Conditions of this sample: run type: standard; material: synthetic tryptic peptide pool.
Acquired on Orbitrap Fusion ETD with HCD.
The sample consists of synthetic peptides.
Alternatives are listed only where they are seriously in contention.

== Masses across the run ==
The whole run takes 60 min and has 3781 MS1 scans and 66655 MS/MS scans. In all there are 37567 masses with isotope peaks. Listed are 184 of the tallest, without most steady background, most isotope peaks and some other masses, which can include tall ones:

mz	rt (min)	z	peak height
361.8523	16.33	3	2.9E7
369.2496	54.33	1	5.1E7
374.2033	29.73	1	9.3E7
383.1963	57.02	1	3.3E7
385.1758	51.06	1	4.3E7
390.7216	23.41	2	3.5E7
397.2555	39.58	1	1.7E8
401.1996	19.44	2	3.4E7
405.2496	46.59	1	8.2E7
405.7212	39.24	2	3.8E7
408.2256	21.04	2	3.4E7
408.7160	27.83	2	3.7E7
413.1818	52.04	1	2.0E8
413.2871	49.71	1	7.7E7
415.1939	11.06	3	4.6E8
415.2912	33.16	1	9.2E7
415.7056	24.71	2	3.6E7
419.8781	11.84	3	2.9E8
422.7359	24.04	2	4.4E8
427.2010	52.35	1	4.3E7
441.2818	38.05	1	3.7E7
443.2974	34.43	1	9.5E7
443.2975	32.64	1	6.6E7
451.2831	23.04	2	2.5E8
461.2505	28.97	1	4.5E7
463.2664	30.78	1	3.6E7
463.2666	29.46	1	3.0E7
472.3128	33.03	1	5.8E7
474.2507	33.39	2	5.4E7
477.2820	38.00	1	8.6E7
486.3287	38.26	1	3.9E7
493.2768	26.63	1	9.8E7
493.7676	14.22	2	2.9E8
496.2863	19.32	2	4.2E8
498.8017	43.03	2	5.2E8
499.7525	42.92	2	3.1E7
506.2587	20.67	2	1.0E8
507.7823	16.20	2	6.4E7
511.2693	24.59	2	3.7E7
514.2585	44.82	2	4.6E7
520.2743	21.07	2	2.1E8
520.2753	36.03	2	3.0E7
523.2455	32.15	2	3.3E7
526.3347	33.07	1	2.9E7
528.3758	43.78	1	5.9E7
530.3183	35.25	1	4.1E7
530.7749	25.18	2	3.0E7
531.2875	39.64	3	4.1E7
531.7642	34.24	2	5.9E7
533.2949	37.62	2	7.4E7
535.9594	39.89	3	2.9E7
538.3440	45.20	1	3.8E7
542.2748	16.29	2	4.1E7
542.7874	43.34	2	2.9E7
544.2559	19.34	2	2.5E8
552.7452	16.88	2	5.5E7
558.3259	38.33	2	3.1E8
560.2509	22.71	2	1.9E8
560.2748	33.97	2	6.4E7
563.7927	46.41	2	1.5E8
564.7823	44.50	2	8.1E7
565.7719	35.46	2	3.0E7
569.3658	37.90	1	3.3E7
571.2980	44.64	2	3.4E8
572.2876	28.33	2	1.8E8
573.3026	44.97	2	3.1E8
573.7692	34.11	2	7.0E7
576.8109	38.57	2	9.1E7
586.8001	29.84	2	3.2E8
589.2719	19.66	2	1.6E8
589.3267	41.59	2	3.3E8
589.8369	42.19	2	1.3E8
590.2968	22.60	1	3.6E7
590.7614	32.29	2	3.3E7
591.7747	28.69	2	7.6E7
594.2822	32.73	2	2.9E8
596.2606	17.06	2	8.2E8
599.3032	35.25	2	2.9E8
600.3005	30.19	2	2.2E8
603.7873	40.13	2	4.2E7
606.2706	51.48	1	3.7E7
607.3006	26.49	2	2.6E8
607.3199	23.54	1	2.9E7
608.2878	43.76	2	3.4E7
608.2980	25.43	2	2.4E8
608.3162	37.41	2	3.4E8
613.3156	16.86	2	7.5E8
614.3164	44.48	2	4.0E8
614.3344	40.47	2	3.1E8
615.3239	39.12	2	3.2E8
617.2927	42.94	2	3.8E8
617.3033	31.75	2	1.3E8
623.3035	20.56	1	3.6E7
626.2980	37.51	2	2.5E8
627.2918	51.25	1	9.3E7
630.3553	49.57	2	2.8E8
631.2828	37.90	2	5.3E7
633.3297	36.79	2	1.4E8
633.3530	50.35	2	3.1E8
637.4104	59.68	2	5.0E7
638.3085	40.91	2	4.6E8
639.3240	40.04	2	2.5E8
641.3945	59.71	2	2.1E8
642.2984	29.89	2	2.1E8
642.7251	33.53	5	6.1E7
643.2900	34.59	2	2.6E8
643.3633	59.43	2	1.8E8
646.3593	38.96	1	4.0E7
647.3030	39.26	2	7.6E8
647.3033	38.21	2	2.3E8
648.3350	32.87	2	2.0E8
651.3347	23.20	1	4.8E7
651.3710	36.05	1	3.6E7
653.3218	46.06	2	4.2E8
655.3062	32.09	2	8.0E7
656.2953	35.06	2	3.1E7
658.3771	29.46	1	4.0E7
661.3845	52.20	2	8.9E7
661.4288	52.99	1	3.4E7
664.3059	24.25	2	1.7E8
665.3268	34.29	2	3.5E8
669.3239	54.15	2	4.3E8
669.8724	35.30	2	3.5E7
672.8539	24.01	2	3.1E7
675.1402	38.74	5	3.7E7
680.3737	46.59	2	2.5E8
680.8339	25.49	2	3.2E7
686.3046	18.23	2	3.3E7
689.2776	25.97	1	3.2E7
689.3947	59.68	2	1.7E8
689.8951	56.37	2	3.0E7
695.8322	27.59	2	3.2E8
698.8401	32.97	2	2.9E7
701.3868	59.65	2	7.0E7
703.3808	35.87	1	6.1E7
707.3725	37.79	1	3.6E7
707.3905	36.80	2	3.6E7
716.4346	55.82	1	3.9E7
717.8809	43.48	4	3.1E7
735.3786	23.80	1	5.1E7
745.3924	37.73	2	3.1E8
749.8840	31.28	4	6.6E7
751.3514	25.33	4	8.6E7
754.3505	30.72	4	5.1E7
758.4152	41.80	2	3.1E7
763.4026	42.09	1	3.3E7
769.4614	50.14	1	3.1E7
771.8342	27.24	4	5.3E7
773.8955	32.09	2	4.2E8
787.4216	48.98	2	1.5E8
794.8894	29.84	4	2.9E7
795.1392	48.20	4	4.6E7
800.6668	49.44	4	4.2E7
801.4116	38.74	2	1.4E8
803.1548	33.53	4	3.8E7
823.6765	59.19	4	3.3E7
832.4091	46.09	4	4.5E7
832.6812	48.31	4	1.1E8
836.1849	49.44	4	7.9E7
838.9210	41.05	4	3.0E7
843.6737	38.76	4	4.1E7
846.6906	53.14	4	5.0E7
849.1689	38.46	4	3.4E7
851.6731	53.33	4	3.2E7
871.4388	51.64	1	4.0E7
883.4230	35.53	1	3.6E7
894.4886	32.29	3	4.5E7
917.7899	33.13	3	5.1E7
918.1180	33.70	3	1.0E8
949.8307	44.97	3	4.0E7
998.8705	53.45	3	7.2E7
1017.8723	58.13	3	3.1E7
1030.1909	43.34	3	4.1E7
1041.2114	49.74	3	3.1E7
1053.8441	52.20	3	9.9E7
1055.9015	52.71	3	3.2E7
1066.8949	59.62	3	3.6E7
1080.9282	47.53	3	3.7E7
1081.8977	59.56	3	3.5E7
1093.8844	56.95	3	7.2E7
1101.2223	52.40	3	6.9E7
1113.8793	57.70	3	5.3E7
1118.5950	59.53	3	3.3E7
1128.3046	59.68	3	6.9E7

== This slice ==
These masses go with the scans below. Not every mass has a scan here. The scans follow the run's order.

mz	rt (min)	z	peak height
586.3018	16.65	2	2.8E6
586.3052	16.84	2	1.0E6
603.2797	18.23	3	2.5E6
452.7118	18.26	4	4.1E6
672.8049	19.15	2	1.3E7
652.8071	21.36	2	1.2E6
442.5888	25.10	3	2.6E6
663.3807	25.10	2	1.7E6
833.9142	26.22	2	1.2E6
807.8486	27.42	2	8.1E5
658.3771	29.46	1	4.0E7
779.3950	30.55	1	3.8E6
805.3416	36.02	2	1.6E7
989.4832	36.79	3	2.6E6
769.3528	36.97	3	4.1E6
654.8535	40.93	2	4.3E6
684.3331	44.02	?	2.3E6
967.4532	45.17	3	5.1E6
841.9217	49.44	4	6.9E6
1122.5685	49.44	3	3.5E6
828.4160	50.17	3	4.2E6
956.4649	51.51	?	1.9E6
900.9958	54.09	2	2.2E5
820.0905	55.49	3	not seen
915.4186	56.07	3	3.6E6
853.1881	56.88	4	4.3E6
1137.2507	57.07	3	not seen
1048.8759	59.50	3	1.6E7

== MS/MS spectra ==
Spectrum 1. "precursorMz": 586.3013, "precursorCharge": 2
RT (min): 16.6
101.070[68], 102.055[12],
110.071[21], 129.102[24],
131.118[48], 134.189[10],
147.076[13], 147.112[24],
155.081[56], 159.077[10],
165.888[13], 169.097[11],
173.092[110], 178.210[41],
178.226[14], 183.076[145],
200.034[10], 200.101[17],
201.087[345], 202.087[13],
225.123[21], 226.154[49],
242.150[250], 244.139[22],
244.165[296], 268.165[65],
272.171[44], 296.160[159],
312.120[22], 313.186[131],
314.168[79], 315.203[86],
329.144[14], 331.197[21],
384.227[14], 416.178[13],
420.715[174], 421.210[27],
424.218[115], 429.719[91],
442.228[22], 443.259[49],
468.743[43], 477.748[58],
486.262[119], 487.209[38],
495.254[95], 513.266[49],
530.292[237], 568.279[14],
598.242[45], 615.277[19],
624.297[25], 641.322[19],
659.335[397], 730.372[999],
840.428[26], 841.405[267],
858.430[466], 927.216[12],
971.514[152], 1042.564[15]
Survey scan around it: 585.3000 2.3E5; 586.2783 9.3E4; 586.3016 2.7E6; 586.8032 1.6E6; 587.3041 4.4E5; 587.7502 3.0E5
Peak assignments: 147.112 -> y1 +K, 244.165 -> y2 +P, 315.203 -> y3 +A, 443.259 -> y4 +Q, 530.292 -> y5 +S, 659.335 -> y6 +E, 730.372 -> y7 +A, 858.430 -> y8 +Q, 429.719 -> y8^2, 971.514 -> y9 +L, 486.262 -> y9^2, 201.087 -> b2 +EA, 314.168 -> b3 +L, 442.228 -> b4 +Q, 513.266 -> b5 +A, 129.102 -> y1-H2O, 226.154 -> y2-H2O, 641.322 -> y6-H2O, 841.405 -> y8-NH3, 420.715 -> y8-H2O^2, 421.210 -> y8-NH3^2, 477.748 -> y9-NH3^2, 183.076 -> b2-H2O, 296.160 -> b3-H2O, 424.218 -> b4-H2O, 495.254 -> b5-H2O, 624.297 -> b6-H2O, 102.055 -> a1, 173.092 -> a2, 169.097 -> AP internal, 200.101 -> QA internal, 242.150 -> LQ internal, 313.186 -> ALQ internal, 329.144 -> QAE internal, 384.227 -> ALQA internal, 416.178 -> QAES internal, 101.070 -> imm(Q), 202.087 -> b2 M+1
First choice: EALQAESQAPK - near certain

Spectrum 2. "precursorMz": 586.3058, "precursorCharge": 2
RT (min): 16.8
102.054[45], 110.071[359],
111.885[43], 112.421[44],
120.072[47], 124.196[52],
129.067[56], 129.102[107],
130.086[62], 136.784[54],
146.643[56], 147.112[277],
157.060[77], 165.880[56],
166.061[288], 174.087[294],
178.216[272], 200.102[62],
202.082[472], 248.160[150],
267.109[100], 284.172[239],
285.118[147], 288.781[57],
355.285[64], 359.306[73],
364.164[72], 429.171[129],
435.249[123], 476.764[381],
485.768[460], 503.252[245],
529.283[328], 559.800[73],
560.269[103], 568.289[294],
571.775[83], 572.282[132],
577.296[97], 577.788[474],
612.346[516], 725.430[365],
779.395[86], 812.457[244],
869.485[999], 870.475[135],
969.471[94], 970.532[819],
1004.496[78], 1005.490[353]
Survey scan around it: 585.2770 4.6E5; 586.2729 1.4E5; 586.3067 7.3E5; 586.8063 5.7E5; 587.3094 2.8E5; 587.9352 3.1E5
Peak assignments: 147.112 -> y1 +K, 284.172 -> y2 +H, 612.346 -> y5 +SQL, 725.430 -> y6 +L, 812.457 -> y7 +S, 869.485 -> y8 +G, 435.249 -> y8^2, 970.532 -> y9 +T, 485.768 -> y9^2, 529.283 -> y10^2 +S, 202.082 -> b2 +NS, 560.269 -> b6, 129.102 -> y1-H2O, 130.086 -> y1-NH3, 476.764 -> y9-H2O^2, 285.118 -> b3-H2O, 429.171 -> b5-H2O, 174.087 -> a2, 577.296 -> parent-H2O^2, 577.788 -> parent-NH3^2, 110.071 -> imm(H), 870.475 -> y8 M+1
First choice: NSTGSLSQLHK - near certain

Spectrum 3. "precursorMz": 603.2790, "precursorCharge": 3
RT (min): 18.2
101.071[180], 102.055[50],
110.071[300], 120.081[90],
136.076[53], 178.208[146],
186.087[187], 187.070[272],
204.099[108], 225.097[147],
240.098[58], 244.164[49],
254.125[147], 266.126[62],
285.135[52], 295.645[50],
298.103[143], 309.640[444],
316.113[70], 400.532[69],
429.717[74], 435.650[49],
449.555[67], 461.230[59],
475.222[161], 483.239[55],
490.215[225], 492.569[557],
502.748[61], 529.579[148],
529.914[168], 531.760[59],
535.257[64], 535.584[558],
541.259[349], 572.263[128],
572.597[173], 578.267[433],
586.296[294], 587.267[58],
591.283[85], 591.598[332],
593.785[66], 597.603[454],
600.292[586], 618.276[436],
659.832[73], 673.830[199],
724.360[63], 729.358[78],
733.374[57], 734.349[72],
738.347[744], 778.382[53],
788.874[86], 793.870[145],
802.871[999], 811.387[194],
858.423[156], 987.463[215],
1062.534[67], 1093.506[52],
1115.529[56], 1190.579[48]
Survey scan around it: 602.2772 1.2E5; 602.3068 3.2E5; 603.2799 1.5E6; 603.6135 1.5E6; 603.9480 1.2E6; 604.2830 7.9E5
Peak assignments: 204.099 -> y2 +QG, 1093.506 -> y9, 1190.579 -> y10 +P, 225.097 -> b2 +HS, 490.215 -> b4 +QH, 618.276 -> b5 +Q, 309.640 -> b5^2, 475.222 -> b8^2 +PPH, 1062.534 -> b9 +L, 531.760 -> b9^2, 600.292 -> b10^2 +H, 673.830 -> b11^2 +F, 738.347 -> b12^2 +E, 802.871 -> b13^2 +E, 186.087 -> y2-H2O, 187.070 -> y2-NH3, 316.113 -> y3-NH3, 587.267 -> y10-NH3^2, 591.283 -> b10-H2O^2, 729.358 -> b12-H2O^2, 793.870 -> b13-H2O^2, 597.603 -> parent-NH3^3, 266.126 -> QH internal, 285.135 -> HF internal, 101.071 -> imm(Q), 102.055 -> imm(E), 110.071 -> imm(H), 120.081 -> imm(F)
First choice: HSQHQPPHLHFEEQG - near certain

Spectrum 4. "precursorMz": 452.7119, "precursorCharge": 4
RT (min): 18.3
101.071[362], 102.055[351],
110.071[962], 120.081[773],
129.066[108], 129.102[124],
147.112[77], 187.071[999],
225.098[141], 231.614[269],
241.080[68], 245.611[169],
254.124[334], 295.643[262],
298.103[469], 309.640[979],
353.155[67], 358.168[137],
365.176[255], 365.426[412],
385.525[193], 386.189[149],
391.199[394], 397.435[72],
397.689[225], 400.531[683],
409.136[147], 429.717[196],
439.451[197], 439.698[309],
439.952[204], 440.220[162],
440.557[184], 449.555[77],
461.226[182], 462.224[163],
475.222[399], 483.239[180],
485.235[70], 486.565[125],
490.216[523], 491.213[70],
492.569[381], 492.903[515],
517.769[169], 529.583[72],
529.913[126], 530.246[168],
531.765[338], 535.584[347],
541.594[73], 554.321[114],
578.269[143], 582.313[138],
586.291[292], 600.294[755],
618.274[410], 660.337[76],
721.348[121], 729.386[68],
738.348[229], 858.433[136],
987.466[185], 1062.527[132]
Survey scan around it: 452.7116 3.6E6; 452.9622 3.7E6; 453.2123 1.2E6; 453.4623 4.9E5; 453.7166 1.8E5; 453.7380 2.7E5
Same neutral mass as scan 3, at another charge and at about the same time. Shared peaks include scan 3's b4, b5, b5^2, b8^2, b9, b9^2, b10^2 and b12^2.
Peak assignments: 365.176 -> y9^3, 225.098 -> b2 +HS, 353.155 -> b3 +Q, 490.216 -> b4 +H, 245.611 -> b4^2, 618.274 -> b5 +Q, 309.640 -> b5^2, 358.168 -> b6^2 +P, 475.222 -> b8^2 +PH, 1062.527 -> b9 +L, 531.765 -> b9^2, 600.294 -> b10^2 +H, 400.531 -> b10^3, 449.555 -> b11^3 +F, 738.348 -> b12^2 +E, 492.569 -> b12^3, 535.584 -> b13^3 +E, 578.269 -> b14^3 +Q, 187.071 -> y2-NH3, 397.689 -> b7-H2O^2, 462.224 -> a4, 582.313 -> PPHLH internal, 729.386 -> PPHLHF internal, 101.071 -> imm(Q), 102.055 -> imm(E), 110.071 -> imm(H), 120.081 -> imm(F), 491.213 -> b4 M+1, 492.903 -> b12^3 M+1
First choice: HSQHQPPHLHFEEQG - near certain

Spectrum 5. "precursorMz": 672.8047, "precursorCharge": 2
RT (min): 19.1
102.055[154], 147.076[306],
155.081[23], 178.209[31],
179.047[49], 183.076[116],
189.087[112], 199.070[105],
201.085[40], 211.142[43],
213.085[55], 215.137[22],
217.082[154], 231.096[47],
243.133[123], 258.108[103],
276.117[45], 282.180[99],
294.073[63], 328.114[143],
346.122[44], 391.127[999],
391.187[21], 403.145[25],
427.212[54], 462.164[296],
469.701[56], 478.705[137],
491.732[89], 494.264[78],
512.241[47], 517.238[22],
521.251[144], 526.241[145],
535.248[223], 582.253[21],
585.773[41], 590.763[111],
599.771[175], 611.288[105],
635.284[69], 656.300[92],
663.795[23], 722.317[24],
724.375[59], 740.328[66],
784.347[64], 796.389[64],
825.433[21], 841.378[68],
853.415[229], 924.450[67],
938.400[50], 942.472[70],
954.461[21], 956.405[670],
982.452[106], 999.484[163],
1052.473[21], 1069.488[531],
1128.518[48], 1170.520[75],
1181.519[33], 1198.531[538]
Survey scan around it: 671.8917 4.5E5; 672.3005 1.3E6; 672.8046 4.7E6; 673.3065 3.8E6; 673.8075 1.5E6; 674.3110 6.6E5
Peak assignments: 147.076 -> y2 +AG, 276.117 -> y3 +E, 999.484 -> y10, 1128.518 -> y11 +E, 217.082 -> b2 +DT, 346.122 -> b3 +E, 403.145 -> b4 +G, 656.300 -> b6 +PR, 841.378 -> b8 +QG, 956.405 -> b9 +D, 478.705 -> b9^2, 1069.488 -> b10 +L, 535.248 -> b10^2, 1198.531 -> b11 +E, 599.771 -> b11^2, 635.284 -> b12^2 +A, 258.108 -> y3-H2O, 924.450 -> y9-H2O, 982.452 -> y10-NH3, 491.732 -> y10-NH3^2, 199.070 -> b2-H2O, 328.114 -> b3-H2O, 938.400 -> b9-H2O, 469.701 -> b9-H2O^2, 526.241 -> b10-H2O^2, 590.763 -> b11-H2O^2, 189.087 -> a2, 1170.520 -> a11, 663.795 -> parent-H2O^2, 155.081 -> GP internal, 183.076 -> EA-H2O internal, 201.085 -> EA internal, 213.085 -> TE-H2O internal, 215.137 -> LE-CO internal, 231.096 -> TE internal, 243.133 -> LE internal, 102.055 -> imm(E)
First choice: DTEGPRQGDLEAG - near certain

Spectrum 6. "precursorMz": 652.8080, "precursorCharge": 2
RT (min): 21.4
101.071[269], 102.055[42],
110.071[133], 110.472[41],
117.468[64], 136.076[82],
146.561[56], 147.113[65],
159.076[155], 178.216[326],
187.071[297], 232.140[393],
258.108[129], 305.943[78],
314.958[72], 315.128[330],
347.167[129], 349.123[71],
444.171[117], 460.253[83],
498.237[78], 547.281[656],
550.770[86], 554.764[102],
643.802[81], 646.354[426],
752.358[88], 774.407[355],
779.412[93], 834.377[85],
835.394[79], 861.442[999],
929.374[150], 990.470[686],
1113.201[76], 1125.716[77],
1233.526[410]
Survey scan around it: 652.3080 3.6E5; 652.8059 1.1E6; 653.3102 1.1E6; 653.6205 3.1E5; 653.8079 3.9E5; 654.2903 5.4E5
Peak assignments: 232.140 -> y2 +GR, 347.167 -> y3 +D, 460.253 -> y4 +L, 547.281 -> y5 +S, 646.354 -> y6 +V, 774.407 -> y7 +Q, 861.442 -> y8 +S, 990.470 -> y9 +E, 187.071 -> b2 +DA, 315.128 -> b3 +Q, 444.171 -> b4 +E, 550.770 -> y10-H2O^2, 159.076 -> a2, 643.802 -> parent-H2O^2, 258.108 -> QE internal, 101.071 -> imm(Q), 102.055 -> imm(E)
First choice: DAQESQVSLDGR - near certain

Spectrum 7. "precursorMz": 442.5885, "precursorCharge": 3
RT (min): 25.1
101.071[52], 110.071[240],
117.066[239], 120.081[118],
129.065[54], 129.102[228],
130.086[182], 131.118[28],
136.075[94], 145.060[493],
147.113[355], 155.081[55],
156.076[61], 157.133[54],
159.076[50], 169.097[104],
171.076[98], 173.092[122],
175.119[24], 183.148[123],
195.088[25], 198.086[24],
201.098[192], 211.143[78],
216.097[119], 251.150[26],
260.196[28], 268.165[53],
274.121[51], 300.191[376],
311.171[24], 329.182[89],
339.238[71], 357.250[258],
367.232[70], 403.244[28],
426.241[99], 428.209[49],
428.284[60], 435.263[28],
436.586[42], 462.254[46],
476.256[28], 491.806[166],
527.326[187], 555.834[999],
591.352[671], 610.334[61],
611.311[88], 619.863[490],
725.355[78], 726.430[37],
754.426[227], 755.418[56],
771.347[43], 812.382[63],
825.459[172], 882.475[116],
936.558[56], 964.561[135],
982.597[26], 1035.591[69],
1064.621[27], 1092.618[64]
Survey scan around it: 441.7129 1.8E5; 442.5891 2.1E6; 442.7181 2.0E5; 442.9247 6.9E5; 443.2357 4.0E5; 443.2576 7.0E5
Peak assignments: 147.113 -> y1 +K, 260.196 -> y2 +I, 357.250 -> y3 +P, 428.284 -> y4 +A, 435.263 -> y8^2, 982.597 -> y9 +L, 491.806 -> y9^2, 527.326 -> y10^2 +A, 555.834 -> y11^2 +G, 591.352 -> y12^2 +A, 619.863 -> y13^2 +G, 145.060 -> b2 +SG, 216.097 -> b3 +A, 129.102 -> y1-H2O, 130.086 -> y1-NH3, 339.238 -> y3-H2O, 198.086 -> b3-H2O, 725.355 -> b8-NH3, 476.256 -> b11-H2O^2, 117.066 -> a2, 436.586 -> parent-H2O^3, 101.071 -> GA-CO internal, 129.065 -> GA internal, 169.097 -> AP internal, 183.148 -> PI-CO internal, 211.143 -> PI internal, 268.165 -> VAP internal
First choice: SGAGALERGVAPIK - near certain

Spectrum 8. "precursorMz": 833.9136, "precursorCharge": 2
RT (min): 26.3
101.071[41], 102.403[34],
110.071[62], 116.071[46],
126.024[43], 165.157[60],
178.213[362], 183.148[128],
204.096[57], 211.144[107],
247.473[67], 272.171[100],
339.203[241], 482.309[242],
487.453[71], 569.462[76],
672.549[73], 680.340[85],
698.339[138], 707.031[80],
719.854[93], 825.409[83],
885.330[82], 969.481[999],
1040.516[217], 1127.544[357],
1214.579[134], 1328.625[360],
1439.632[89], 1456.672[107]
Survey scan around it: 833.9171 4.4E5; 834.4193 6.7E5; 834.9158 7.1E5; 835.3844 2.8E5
Peak assignments: 272.171 -> y2 +PR, 482.309 -> y4 +PL, 969.481 -> y8, 1040.516 -> y9 +A, 1127.544 -> y10 +S, 1214.579 -> y11 +S, 1328.625 -> y12 +N, 1456.672 -> y13 +Q, 211.144 -> b2 +PL, 339.203 -> b3 +Q, 698.339 -> b7, 1439.632 -> y13-NH3, 680.340 -> b7-H2O, 183.148 -> a2, 825.409 -> parent-NH3^2, 101.071 -> imm(Q)
First choice: PLQNSSAPC(+57.02)TEPLPR - near certain

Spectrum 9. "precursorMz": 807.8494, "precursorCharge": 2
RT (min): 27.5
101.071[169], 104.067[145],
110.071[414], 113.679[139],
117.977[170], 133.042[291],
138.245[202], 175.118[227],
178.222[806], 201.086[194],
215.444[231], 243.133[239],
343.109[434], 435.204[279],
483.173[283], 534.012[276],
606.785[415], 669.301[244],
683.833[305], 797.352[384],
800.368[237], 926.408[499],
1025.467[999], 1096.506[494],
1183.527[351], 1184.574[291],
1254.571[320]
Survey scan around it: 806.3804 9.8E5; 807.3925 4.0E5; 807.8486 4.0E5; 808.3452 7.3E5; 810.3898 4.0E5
Peak assignments: 435.204 -> y3 +QC(+57.02)K, 669.301 -> y5 +SF, 797.352 -> y6 +Q, 926.408 -> y7 +E, 1025.467 -> y8 +V, 1096.506 -> y9 +A, 1183.527 -> y10 +S, 1254.571 -> y11 +A, 201.086 -> b2 +EA, 343.109 -> b3-H2O, 101.071 -> imm(Q), 133.042 -> imm(C(cam))
First choice: EAC(+57.02)ASAVEQSFQC(+57.02)K - near certain

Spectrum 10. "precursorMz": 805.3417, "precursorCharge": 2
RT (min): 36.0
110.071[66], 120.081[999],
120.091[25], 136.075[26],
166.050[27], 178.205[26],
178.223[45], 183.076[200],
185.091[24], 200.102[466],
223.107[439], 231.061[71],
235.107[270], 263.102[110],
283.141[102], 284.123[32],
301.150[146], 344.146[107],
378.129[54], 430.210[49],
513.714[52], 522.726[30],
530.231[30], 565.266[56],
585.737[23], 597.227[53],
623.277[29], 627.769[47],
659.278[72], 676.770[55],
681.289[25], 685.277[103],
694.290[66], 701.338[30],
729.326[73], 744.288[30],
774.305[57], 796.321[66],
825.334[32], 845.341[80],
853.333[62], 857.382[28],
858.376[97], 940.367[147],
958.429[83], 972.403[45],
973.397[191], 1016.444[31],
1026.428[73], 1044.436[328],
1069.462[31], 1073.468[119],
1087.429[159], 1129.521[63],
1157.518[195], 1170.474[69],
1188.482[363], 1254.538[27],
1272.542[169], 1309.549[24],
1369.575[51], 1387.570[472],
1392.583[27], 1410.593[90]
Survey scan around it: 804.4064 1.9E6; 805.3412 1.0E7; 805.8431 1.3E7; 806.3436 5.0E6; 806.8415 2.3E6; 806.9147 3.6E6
Peak assignments: 223.107 -> y2 +FG, 1410.593 -> y13, 200.102 -> b2 +AQ, 301.150 -> b3 +T, 729.326 -> b7, 858.376 -> b8 +E, 973.397 -> b9 +D, 1044.436 -> b10 +A, 522.726 -> b10^2, 1157.518 -> b11 +L, 1272.542 -> b12 +D, 1387.570 -> b13 +D, 694.290 -> b13^2, 1392.583 -> y13-H2O, 183.076 -> b2-NH3, 283.141 -> b3-H2O, 284.123 -> b3-NH3, 430.210 -> b4-H2O, 1026.428 -> b10-H2O, 513.714 -> b10-H2O^2, 1254.538 -> b12-H2O, 627.769 -> b12-H2O^2, 1369.575 -> b13-H2O, 685.277 -> b13-H2O^2, 701.338 -> a7, 1016.444 -> a10, 1129.521 -> a11, 231.061 -> DD internal, 235.107 -> FS internal, 263.102 -> DF internal, 344.146 -> LDD internal, 378.129 -> DDF internal, 110.071 -> imm(H), 120.081 -> imm(F)
First choice: AQTFSGHEDALDDFG - near certain

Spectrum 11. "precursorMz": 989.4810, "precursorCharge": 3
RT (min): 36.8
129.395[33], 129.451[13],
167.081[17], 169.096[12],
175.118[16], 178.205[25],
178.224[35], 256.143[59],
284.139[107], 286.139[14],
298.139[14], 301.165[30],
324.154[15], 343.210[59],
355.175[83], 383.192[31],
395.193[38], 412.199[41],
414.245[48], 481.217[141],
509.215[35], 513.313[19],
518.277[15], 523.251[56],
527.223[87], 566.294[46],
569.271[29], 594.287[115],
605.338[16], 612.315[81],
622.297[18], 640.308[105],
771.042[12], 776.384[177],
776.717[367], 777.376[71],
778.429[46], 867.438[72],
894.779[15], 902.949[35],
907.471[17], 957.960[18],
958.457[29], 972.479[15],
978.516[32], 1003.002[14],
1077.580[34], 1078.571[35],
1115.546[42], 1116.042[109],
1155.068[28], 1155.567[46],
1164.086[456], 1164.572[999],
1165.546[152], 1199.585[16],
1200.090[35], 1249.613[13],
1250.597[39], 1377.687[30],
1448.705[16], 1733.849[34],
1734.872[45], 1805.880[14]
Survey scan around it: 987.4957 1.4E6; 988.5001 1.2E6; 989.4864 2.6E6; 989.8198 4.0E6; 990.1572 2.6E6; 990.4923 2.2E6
Peak assignments: 175.118 -> y1 +R, 343.210 -> y3 +PA, 414.245 -> y4 +A, 513.313 -> y5 +V, 778.429 -> y7 +HQ, 907.471 -> y8 +E, 978.516 -> y9 +A, 1077.580 -> y10 +V, 1249.613 -> y12 +GD, 1377.687 -> y14 +GA, 1448.705 -> y15 +A, 1733.849 -> y18 +PST, 867.438 -> y18^2, 902.949 -> y19^2 +A, 1115.546 -> y23^2, 1164.086 -> y24^2 +P, 1199.585 -> y25^2 +A, 286.139 -> b3 +GDL, 383.192 -> b4 +P, 569.271 -> b5 +W, 640.308 -> b6 +A, 957.960 -> y20-H2O^2, 958.457 -> y20-NH3^2, 1155.567 -> y24-NH3^2, 622.297 -> b6-H2O, 612.315 -> a6, 298.139 -> PEA internal, 324.154 -> PPE internal, 355.175 -> PWA internal, 395.193 -> APPE internal, 523.251 -> PPEAQ internal, 594.287 -> PPEAQA internal, 1078.571 -> y10 M+1, 1116.042 -> y23^2 M+1, 1164.572 -> y24^2 M+1, 1200.090 -> y25^2 M+1, 1734.872 -> y18 M+1
First choice: GDLPWAPPEAQAPSTAGAGDVAEHQVAPAR - near certain

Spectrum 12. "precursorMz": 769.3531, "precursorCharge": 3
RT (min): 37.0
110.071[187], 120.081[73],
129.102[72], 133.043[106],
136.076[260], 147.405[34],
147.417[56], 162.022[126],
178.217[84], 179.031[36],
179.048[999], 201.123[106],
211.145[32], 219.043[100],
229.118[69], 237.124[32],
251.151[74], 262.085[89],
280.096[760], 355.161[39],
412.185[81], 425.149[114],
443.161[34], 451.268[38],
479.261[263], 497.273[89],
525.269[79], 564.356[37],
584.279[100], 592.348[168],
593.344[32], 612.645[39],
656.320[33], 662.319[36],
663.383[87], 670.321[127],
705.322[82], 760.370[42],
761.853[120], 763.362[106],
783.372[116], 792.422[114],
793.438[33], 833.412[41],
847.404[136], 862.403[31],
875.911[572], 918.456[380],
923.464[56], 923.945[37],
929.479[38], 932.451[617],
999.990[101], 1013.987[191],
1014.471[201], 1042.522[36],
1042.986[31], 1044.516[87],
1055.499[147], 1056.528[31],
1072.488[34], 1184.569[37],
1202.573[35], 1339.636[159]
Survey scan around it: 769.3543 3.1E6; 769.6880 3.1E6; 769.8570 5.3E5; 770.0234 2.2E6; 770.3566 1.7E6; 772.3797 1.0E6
Peak assignments: 179.048 -> y1 +C(+57.02), 280.096 -> y2 +T, 443.161 -> y3 +Y, 229.118 -> b2 +DI, 479.261 -> b4 +LH, 592.348 -> b5 +L, 663.383 -> b6 +A, 792.422 -> b7 +E, 929.479 -> b8 +H, 1044.516 -> b9 +D, 1202.573 -> b11 +GT, 1339.636 -> b12 +H, 670.321 -> b12^2, 783.372 -> b14^2 +PE, 847.404 -> b15^2 +Q, 875.911 -> b16^2 +G, 932.451 -> b17^2 +L, 1013.987 -> b18^2 +Y, 262.085 -> y2-H2O, 425.149 -> y3-H2O, 1184.569 -> b11-H2O, 923.945 -> b17-NH3^2, 1055.499 -> b19-H2O^2, 201.123 -> a2, 451.268 -> a4, 564.356 -> a5, 763.362 -> parent-H2O^3, 251.151 -> LH internal, 355.161 -> PEQ internal, 412.185 -> PEQG internal, 525.269 -> PEQGL internal, 110.071 -> imm(H), 133.043 -> imm(C(cam)), 136.076 -> imm(Y), 593.344 -> b5 M+1, 793.438 -> b7 M+1, 1014.471 -> b18^2 M+1
First choice: DILHLAEHDGTHPEQGLYTC(+57.02) - near certain

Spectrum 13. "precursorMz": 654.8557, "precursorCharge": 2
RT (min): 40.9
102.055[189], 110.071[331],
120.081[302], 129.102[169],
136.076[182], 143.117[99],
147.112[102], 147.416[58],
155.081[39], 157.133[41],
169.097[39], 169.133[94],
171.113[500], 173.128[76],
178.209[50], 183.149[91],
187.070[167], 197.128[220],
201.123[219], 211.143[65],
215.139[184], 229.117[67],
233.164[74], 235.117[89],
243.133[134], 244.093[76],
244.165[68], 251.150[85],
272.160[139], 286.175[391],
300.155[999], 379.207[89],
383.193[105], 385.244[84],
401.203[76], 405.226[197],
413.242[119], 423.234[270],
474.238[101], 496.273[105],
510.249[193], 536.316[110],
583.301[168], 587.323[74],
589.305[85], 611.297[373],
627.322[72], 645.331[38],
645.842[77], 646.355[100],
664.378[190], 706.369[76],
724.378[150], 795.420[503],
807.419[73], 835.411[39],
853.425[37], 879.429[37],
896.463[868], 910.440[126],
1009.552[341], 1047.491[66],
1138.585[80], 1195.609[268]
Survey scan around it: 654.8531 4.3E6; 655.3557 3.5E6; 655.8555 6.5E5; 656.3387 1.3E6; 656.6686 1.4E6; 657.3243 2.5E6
Peak assignments: 286.175 -> y3 +PVA, 423.234 -> y4 +H, 536.316 -> y5 +L, 664.378 -> y6 +Q, 795.420 -> y7 +M, 896.463 -> y8 +T, 1009.552 -> y9 +L, 1138.585 -> y10 +E, 1195.609 -> y11 +G, 171.113 -> b2 +LG, 300.155 -> b3 +E, 413.242 -> b4 +L, 645.331 -> b6 +TM, 405.226 -> y4-H2O, 879.429 -> y8-NH3, 589.305 -> y11-H2O^2, 496.273 -> b5-H2O, 627.322 -> b6-H2O, 143.117 -> a2, 272.160 -> a3, 385.244 -> a4, 645.842 -> parent-H2O^2, 169.133 -> PV-CO internal, 187.070 -> GE internal, 197.128 -> PV internal, 215.139 -> LT internal, 235.117 -> HP internal, 243.133 -> EL internal, 251.150 -> LH internal, 379.207 -> QLH internal, 401.203 -> GELT internal, 474.238 -> LTMQ internal, 510.249 -> MQLH internal, 102.055 -> imm(E), 110.071 -> imm(H)
First choice: LGELTMQLHPVA - near certain

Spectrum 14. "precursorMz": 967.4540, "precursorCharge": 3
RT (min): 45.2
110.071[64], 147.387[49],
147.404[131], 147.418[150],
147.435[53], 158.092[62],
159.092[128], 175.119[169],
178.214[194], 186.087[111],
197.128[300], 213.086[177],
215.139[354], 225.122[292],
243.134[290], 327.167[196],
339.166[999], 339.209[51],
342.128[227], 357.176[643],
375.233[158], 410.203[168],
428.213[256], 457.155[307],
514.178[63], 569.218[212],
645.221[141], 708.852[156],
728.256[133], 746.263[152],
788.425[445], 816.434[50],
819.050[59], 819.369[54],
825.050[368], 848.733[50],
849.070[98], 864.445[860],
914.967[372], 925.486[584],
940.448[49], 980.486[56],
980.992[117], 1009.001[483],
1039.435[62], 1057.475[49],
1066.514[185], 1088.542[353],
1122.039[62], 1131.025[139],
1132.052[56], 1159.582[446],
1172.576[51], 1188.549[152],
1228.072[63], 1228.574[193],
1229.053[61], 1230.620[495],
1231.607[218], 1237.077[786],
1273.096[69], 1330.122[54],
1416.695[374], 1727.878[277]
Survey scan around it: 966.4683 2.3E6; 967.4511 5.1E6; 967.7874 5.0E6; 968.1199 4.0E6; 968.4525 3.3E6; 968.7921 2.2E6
Peak assignments: 175.119 -> y1 +R, 375.233 -> y3 +SL, 788.425 -> y7, 925.486 -> y8 +H, 1088.542 -> y9 +Y, 1159.582 -> y10 +A, 1230.620 -> y11 +A, 1416.695 -> y12 +W, 708.852 -> y12^2, 1727.878 -> y15 +PTL, 864.445 -> y15^2, 914.967 -> y16^2 +T, 980.486 -> y17^2 +M, 1009.001 -> y18^2 +G, 1066.514 -> y19^2 +D, 1131.025 -> y20^2 +E, 1188.549 -> y21^2 +D, 1237.077 -> y22^2 +P, 848.733 -> y23^3 +A, 243.134 -> b2 +EL, 357.176 -> b3 +N, 428.213 -> b4 +A, 158.092 -> y1-NH3, 1122.039 -> y20-H2O^2, 1228.072 -> y22-H2O^2, 1228.574 -> y22-NH3^2, 225.122 -> b2-H2O, 339.166 -> b3-H2O, 410.203 -> b4-H2O, 215.139 -> a2, 186.087 -> NA internal, 213.086 -> PD internal, 342.128 -> PDE internal, 457.155 -> PDED internal, 514.178 -> PDEDG internal, 645.221 -> PDEDGM internal, 110.071 -> imm(H), 159.092 -> imm(W), 849.070 -> y23^3 M+1, 980.992 -> y17^2 M+1, 1231.607 -> y11 M+1
First choice: ELNAPDEDGMTPTLWAAYHGNLESLR - near certain

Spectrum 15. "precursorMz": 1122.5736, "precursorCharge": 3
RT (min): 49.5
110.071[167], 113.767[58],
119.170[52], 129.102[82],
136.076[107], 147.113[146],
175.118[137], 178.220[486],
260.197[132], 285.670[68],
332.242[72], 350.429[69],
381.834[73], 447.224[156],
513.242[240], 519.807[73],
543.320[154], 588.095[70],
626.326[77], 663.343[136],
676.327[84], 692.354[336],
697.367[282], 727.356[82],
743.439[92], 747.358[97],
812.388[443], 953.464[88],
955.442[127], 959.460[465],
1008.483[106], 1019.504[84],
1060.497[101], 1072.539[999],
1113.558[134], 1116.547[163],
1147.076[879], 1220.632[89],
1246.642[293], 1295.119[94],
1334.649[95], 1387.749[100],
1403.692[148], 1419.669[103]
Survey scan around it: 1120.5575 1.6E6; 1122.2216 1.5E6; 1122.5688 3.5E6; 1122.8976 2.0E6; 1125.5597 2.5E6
Peak assignments: 147.113 -> y1 +K, 260.197 -> y2 +I, 663.343 -> y6, 1019.504 -> y9 +NEI, 1246.642 -> y11 +VQ, 692.354 -> y12^2 +H, 1147.076 -> y21^2, 1334.649 -> y24^2 +DFI, 447.224 -> b4, 697.367 -> b6 +LH, 812.388 -> b7 +D, 959.460 -> b8 +F, 1072.539 -> b9 +I, 1295.119 -> b23^2, 129.102 -> y1-H2O, 727.356 -> b14-H2O^2, 1116.547 -> parent-NH3^3, 513.242 -> LHDF internal, 110.071 -> imm(H), 136.076 -> imm(Y)
First choice: FLGELHDFIPGTSGYLAYHVQNEINMSAIK as its M+1 isotope - very likely

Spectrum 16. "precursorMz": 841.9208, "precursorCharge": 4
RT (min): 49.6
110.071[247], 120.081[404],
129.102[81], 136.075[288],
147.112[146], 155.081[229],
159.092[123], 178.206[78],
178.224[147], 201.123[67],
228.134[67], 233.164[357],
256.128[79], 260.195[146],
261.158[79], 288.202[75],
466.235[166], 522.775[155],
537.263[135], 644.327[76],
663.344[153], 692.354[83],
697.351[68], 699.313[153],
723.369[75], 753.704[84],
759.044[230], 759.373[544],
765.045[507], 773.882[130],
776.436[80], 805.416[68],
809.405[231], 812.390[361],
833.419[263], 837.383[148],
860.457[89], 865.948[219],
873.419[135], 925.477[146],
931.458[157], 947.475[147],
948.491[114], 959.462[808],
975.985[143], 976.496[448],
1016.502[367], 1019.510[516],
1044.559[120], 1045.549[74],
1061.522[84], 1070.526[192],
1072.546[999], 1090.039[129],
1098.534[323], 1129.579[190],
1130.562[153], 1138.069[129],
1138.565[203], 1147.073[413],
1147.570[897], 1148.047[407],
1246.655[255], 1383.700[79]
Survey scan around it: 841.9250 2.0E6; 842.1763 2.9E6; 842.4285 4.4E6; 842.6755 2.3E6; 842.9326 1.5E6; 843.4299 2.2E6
Peak assignments: 147.112 -> y1 +K, 260.195 -> y2 +I, 663.344 -> y6, 776.436 -> y7 +I, 1019.510 -> y9 +NE, 1147.570 -> y10 +Q, 1246.655 -> y11 +V, 1383.700 -> y12 +H, 692.354 -> y12^2, 773.882 -> y13^2 +Y, 809.405 -> y14^2 +A, 865.948 -> y15^2 +L, 947.475 -> y16^2 +Y, 975.985 -> y17^2 +G, 1098.534 -> y20^2 +GTS, 1147.073 -> y21^2 +P, 765.045 -> y21^3, 1016.502 -> y27^3, 261.158 -> b2 +FL, 697.351 -> b6, 812.390 -> b7 +D, 959.462 -> b8 +F, 1072.546 -> b9 +I, 129.102 -> y1-H2O, 201.123 -> y4-NH3^2, 1129.579 -> y10-H2O, 1130.562 -> y10-NH3, 1061.522 -> y19-NH3^2, 1090.039 -> y20-NH3^2, 1138.069 -> y21-H2O^2, 1138.565 -> y21-NH3^2, 233.164 -> a2, 931.458 -> a8, 1044.559 -> a9, 155.081 -> PG internal, 228.134 -> VQ internal, 256.128 -> PGT internal, 110.071 -> imm(H), 120.081 -> imm(F), 136.075 -> imm(Y), 1045.549 -> a9 M+1
First choice: FLGELHDFIPGTSGYLAYHVQNEINMSAIK - near certain

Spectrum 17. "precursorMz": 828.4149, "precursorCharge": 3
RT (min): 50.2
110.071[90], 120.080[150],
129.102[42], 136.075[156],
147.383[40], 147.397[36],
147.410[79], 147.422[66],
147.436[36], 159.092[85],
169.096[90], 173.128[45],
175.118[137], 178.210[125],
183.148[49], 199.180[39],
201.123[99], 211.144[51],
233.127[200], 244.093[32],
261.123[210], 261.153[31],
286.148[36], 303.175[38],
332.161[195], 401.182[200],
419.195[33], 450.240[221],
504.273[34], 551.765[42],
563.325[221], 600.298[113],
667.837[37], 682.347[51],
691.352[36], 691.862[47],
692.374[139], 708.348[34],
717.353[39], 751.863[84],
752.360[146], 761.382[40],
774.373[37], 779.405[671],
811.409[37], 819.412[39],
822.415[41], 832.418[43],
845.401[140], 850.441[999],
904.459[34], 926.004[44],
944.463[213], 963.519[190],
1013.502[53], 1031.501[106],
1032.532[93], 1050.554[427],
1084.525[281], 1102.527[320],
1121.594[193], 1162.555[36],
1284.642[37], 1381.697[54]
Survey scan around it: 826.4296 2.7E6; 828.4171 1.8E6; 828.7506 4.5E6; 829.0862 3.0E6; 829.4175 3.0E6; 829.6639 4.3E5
Peak assignments: 175.118 -> y1 +R, 303.175 -> y2 +Q, 450.240 -> y3 +F, 563.325 -> y4 +L, 692.374 -> y5 +E, 779.405 -> y6 +S, 850.441 -> y7 +A, 963.519 -> y8 +L, 1050.554 -> y9 +S, 1121.594 -> y10 +A, 1284.642 -> y11 +Y, 1381.697 -> y12 +P, 691.352 -> y12^2, 201.123 -> b2 +LS, 774.373 -> b6, 845.401 -> b7 +A, 944.463 -> b8 +V, 1031.501 -> b9 +S, 1102.527 -> b10 +A, 551.765 -> b10^2, 600.298 -> b11^2 +P, 717.353 -> b13^2 +YA, 286.148 -> y2-NH3, 761.382 -> y6-H2O, 832.418 -> y7-H2O, 1032.532 -> y9-H2O, 682.347 -> y12-H2O^2, 811.409 -> y15-NH3^2, 1013.502 -> b9-H2O, 1084.525 -> b10-H2O, 708.348 -> b13-H2O^2, 751.863 -> b14-H2O^2, 173.128 -> a2, 822.415 -> parent-H2O^3, 169.096 -> AP internal, 233.127 -> PY-CO internal, 261.123 -> PY internal, 332.161 -> APY internal, 419.195 -> SAPY internal, 110.071 -> imm(H), 120.080 -> imm(F), 136.075 -> imm(Y), 691.862 -> y12^2 M+1, 752.360 -> b14-H2O^2 M+1
First choice: LSYLC(+57.02)HAVSAPYASLASELFQR - near certain

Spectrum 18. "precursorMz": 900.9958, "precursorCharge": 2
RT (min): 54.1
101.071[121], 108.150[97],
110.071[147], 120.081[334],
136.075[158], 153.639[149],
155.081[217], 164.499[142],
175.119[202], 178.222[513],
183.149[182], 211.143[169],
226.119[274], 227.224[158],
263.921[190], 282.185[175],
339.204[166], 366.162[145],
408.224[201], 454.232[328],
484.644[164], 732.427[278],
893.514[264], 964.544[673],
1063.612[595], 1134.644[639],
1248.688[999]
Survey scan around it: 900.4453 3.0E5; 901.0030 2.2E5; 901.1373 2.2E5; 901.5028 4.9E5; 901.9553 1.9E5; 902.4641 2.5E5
Peak assignments: 175.119 -> y1 +R, 893.514 -> y7, 964.544 -> y8 +A, 1063.612 -> y9 +V, 1134.644 -> y10 +A, 1248.688 -> y11 +N, 155.081 -> b2 +PG, 226.119 -> b3 +A, 339.204 -> b4 +L, 454.232 -> b5 +D, 136.075 -> imm(Y)
First choice: PGALDVNAVALDTLLYR - near certain

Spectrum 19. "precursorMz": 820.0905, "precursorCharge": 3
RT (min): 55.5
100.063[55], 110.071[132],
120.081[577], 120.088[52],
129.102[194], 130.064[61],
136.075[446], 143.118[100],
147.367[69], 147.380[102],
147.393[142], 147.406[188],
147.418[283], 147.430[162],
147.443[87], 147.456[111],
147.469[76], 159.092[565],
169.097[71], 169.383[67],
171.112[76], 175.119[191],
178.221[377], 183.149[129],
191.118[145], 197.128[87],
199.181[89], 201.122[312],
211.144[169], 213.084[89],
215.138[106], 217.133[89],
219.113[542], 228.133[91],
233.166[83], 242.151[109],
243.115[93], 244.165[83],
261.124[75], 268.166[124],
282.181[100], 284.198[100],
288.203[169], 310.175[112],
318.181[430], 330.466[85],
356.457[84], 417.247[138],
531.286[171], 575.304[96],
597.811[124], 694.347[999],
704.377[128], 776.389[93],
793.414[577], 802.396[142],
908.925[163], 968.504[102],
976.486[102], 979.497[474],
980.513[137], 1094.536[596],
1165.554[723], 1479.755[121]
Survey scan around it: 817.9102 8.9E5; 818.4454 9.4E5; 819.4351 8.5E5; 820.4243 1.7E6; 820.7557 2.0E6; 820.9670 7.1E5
Peak assignments: 175.119 -> y1 +R, 288.203 -> y2 +L, 531.286 -> y4 +NE, 694.347 -> y5 +Y, 793.414 -> y6 +V, 979.497 -> y7 +W, 1094.536 -> y8 +D, 1165.554 -> y9 +A, 219.113 -> b2 +AF, 318.181 -> b3 +V, 417.247 -> b4 +V, 597.811 -> b11^2, 1479.755 -> b14 +VAD, 776.389 -> y6-NH3, 191.118 -> a2, 143.118 -> AV-CO internal, 171.112 -> AV internal, 242.151 -> AVA internal, 120.081 -> imm(F), 136.075 -> imm(Y), 159.092 -> imm(W), 980.513 -> y7 M+1
First choice: AFVVFDKTQSAVADWVYNELR - very likely

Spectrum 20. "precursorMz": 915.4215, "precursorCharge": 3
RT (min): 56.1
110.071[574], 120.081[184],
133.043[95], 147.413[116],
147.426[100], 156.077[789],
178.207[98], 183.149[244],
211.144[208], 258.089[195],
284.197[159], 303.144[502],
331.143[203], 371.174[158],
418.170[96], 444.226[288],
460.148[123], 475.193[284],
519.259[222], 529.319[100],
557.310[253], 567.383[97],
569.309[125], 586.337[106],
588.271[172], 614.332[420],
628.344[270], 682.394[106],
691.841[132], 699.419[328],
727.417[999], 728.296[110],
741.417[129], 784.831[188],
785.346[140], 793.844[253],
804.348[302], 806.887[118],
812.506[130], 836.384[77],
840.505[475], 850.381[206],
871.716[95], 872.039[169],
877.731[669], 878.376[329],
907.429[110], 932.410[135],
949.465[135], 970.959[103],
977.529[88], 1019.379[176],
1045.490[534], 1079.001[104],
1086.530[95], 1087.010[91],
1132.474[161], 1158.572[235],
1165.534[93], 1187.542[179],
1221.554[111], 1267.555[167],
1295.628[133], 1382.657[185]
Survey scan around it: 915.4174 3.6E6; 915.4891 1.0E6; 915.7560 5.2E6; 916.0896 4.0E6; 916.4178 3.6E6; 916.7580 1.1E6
Peak assignments: 156.077 -> y1 +H, 303.144 -> y2 +F, 418.170 -> y3 +D, 475.193 -> y4 +G, 588.271 -> y5 +L, 804.348 -> y7 +SE, 932.410 -> y8 +Q, 1045.490 -> y9 +L, 1158.572 -> y10 +I, 1295.628 -> y11 +H, 1382.657 -> y12 +S, 691.841 -> y12^2, 806.887 -> y14^2 +MV, 949.465 -> y17^2 +TAL, 1187.542 -> y21^2, 1267.555 -> y22^2 +C(+57.02), 877.731 -> y23^3 +P, 211.144 -> b2 +LP, 371.174 -> b3 +C(+57.02), 1019.379 -> b9, 1132.474 -> b10 +L, 793.844 -> b14^2, 850.381 -> b15^2 +I, 970.959 -> b17^2 +LQ, 1079.001 -> b19^2 +SE, 1221.554 -> b22^2 +LGD, 784.831 -> b14-H2O^2, 183.149 -> a2, 258.089 -> PC(+57.02) internal, 460.148 -> PC(+57.02)SD internal, 110.071 -> imm(H), 120.081 -> imm(F), 133.043 -> imm(C(cam)), 785.346 -> b14-H2O^2 M+1
First choice: LPC(+57.02)SDNC(+57.02)TALMVSHILQSELGDFH - near certain

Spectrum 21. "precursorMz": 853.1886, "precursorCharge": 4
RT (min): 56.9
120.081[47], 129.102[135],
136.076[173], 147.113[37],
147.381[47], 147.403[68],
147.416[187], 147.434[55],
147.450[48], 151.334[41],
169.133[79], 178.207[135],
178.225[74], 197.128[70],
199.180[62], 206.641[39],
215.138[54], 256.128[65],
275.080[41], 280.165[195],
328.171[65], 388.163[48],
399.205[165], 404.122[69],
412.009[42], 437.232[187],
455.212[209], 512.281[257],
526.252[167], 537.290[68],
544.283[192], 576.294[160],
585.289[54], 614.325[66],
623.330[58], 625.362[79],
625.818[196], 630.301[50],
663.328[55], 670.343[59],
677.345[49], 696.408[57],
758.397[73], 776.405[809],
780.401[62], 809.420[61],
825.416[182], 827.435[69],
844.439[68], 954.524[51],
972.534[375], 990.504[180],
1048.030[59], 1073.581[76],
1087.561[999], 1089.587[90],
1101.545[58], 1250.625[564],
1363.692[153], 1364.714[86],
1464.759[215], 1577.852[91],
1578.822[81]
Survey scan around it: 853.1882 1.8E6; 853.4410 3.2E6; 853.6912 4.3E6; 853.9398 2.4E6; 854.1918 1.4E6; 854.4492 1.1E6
Peak assignments: 147.113 -> y1 +K, 512.281 -> y4 +HLD, 625.362 -> y5 +I, 696.408 -> y6 +A, 827.435 -> y7 +M, 990.504 -> y8 +Y, 1087.561 -> y9 +P, 544.283 -> y9^2, 1250.625 -> y10 +Y, 625.818 -> y10^2, 1363.692 -> y11 +I, 1464.759 -> y12 +T, 1577.852 -> y13 +L, 576.294 -> b4, 663.328 -> b5 +S, 776.405 -> b6 +L, 437.232 -> b7^2 +P, 972.534 -> b8 +V, 1073.581 -> b9 +T, 537.290 -> b9^2, 623.330 -> b11^2 +AT, 780.401 -> b14^2 +AEN, 129.102 -> y1-H2O, 809.420 -> y7-H2O, 758.397 -> b6-H2O, 954.524 -> b8-H2O, 614.325 -> b11-H2O^2, 169.133 -> PV-CO internal, 197.128 -> PV internal, 215.138 -> LT internal, 275.080 -> NC(+57.02) internal, 388.163 -> NC(+57.02)I internal, 404.122 -> ENC(+57.02) internal, 120.081 -> imm(F), 136.076 -> imm(Y), 1364.714 -> y11 M+1
First choice: KNWFSLPVTATAENC(+57.02)ILTIYPYMAIHLDK - near certain

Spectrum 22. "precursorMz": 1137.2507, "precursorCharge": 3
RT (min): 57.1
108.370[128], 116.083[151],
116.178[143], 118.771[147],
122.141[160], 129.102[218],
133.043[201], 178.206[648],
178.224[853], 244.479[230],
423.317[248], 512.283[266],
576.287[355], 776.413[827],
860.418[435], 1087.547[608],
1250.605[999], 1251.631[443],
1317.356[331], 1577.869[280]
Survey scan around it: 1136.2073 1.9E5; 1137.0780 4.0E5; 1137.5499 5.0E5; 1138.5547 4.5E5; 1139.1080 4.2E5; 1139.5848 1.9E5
The same neutral mass as scan 21, at another charge and at about the same time. The peaks in common include scan 21's b4, b6, y4, y9, y10 and y13.
Peak assignments: 512.283 -> y4, 1087.547 -> y9, 1250.605 -> y10 +Y, 1577.869 -> y13 +LTI, 576.287 -> b4, 776.413 -> b6 +SL, 860.418 -> b15^2, 129.102 -> y1-H2O, 133.043 -> imm(C(cam))
First choice: KNWFSLPVTATAENC(+57.02)ILTIYPYMAIHLDK - very likely

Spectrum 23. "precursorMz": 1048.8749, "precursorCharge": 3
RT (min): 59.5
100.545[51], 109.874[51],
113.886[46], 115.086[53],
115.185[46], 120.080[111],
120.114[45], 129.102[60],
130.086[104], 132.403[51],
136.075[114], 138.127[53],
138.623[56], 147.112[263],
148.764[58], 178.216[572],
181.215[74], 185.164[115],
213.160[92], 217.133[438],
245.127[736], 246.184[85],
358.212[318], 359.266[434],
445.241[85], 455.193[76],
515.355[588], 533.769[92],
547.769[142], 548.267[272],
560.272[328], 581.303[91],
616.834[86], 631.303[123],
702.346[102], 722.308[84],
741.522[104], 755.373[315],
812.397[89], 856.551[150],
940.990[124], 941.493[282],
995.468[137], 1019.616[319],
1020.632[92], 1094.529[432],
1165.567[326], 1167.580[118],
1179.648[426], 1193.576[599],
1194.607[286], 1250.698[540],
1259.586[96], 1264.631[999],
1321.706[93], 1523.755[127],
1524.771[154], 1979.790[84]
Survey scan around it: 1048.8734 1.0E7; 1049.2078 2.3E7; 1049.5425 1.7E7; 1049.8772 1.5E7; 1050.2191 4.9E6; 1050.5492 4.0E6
Peak assignments: 147.112 -> y1 +K, 246.184 -> y2 +V, 359.266 -> y3 +L, 515.355 -> y5 +GV, 741.522 -> y7 +LL, 856.551 -> y8 +D, 1019.616 -> y9 +Y, 1179.648 -> y10 +C(+57.02), 1250.698 -> y11 +A, 1321.706 -> y12 +A, 1523.755 -> y14 +SD, 940.990 -> y17^2 +PFL, 995.468 -> b9, 1094.529 -> b10 +V, 547.769 -> b10^2, 1165.567 -> b11 +A, 1264.631 -> b12 +V, 129.102 -> y1-H2O, 130.086 -> y1-NH3, 616.834 -> y11-H2O^2, 185.164 -> VL-CO internal, 213.160 -> VL internal, 217.133 -> PF-CO internal, 245.127 -> PF internal, 358.212 -> PFL internal, 445.241 -> PFLS internal, 560.272 -> PFLSD internal, 631.303 -> PFLSDA internal, 120.080 -> imm(F), 136.075 -> imm(Y), 1020.632 -> y9 M+1, 1524.771 -> y14 M+1
First choice: IEEHFGPNAVAVPFLSDAAC(+57.02)YDLLGVLVK - near certain

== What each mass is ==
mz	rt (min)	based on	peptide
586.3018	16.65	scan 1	EALQAESQAPK
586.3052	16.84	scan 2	NSTGSLSQLHK
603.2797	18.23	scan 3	HSQHQPPHLHFEEQG
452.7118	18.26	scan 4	HSQHQPPHLHFEEQG
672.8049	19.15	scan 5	DTEGPRQGDLEAG
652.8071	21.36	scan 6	DAQESQVSLDGR
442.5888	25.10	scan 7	SGAGALERGVAPIK
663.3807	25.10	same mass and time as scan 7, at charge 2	SGAGALERGVAPIK
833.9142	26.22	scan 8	PLQNSSAPC(+57.02)TEPLPR
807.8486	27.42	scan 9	EAC(+57.02)ASAVEQSFQC(+57.02)K
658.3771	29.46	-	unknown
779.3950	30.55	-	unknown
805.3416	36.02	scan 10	AQTFSGHEDALDDFG
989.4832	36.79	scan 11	GDLPWAPPEAQAPSTAGAGDVAEHQVAPAR
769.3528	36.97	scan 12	DILHLAEHDGTHPEQGLYTC(+57.02)
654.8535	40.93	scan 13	LGELTMQLHPVA
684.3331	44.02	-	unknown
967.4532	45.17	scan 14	ELNAPDEDGMTPTLWAAYHGNLESLR
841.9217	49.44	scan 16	FLGELHDFIPGTSGYLAYHVQNEINMSAIK
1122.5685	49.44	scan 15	FLGELHDFIPGTSGYLAYHVQNEINMSAIK as its M+1 isotope
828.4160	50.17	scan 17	LSYLC(+57.02)HAVSAPYASLASELFQR
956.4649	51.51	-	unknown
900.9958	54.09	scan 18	PGALDVNAVALDTLLYR
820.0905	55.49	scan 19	AFVVFDKTQSAVADWVYNELR
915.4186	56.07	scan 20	LPC(+57.02)SDNC(+57.02)TALMVSHILQSELGDFH
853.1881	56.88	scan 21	KNWFSLPVTATAENC(+57.02)ILTIYPYMAIHLDK
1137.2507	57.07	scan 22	KNWFSLPVTATAENC(+57.02)ILTIYPYMAIHLDK
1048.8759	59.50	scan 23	IEEHFGPNAVAVPFLSDAAC(+57.02)YDLLGVLVK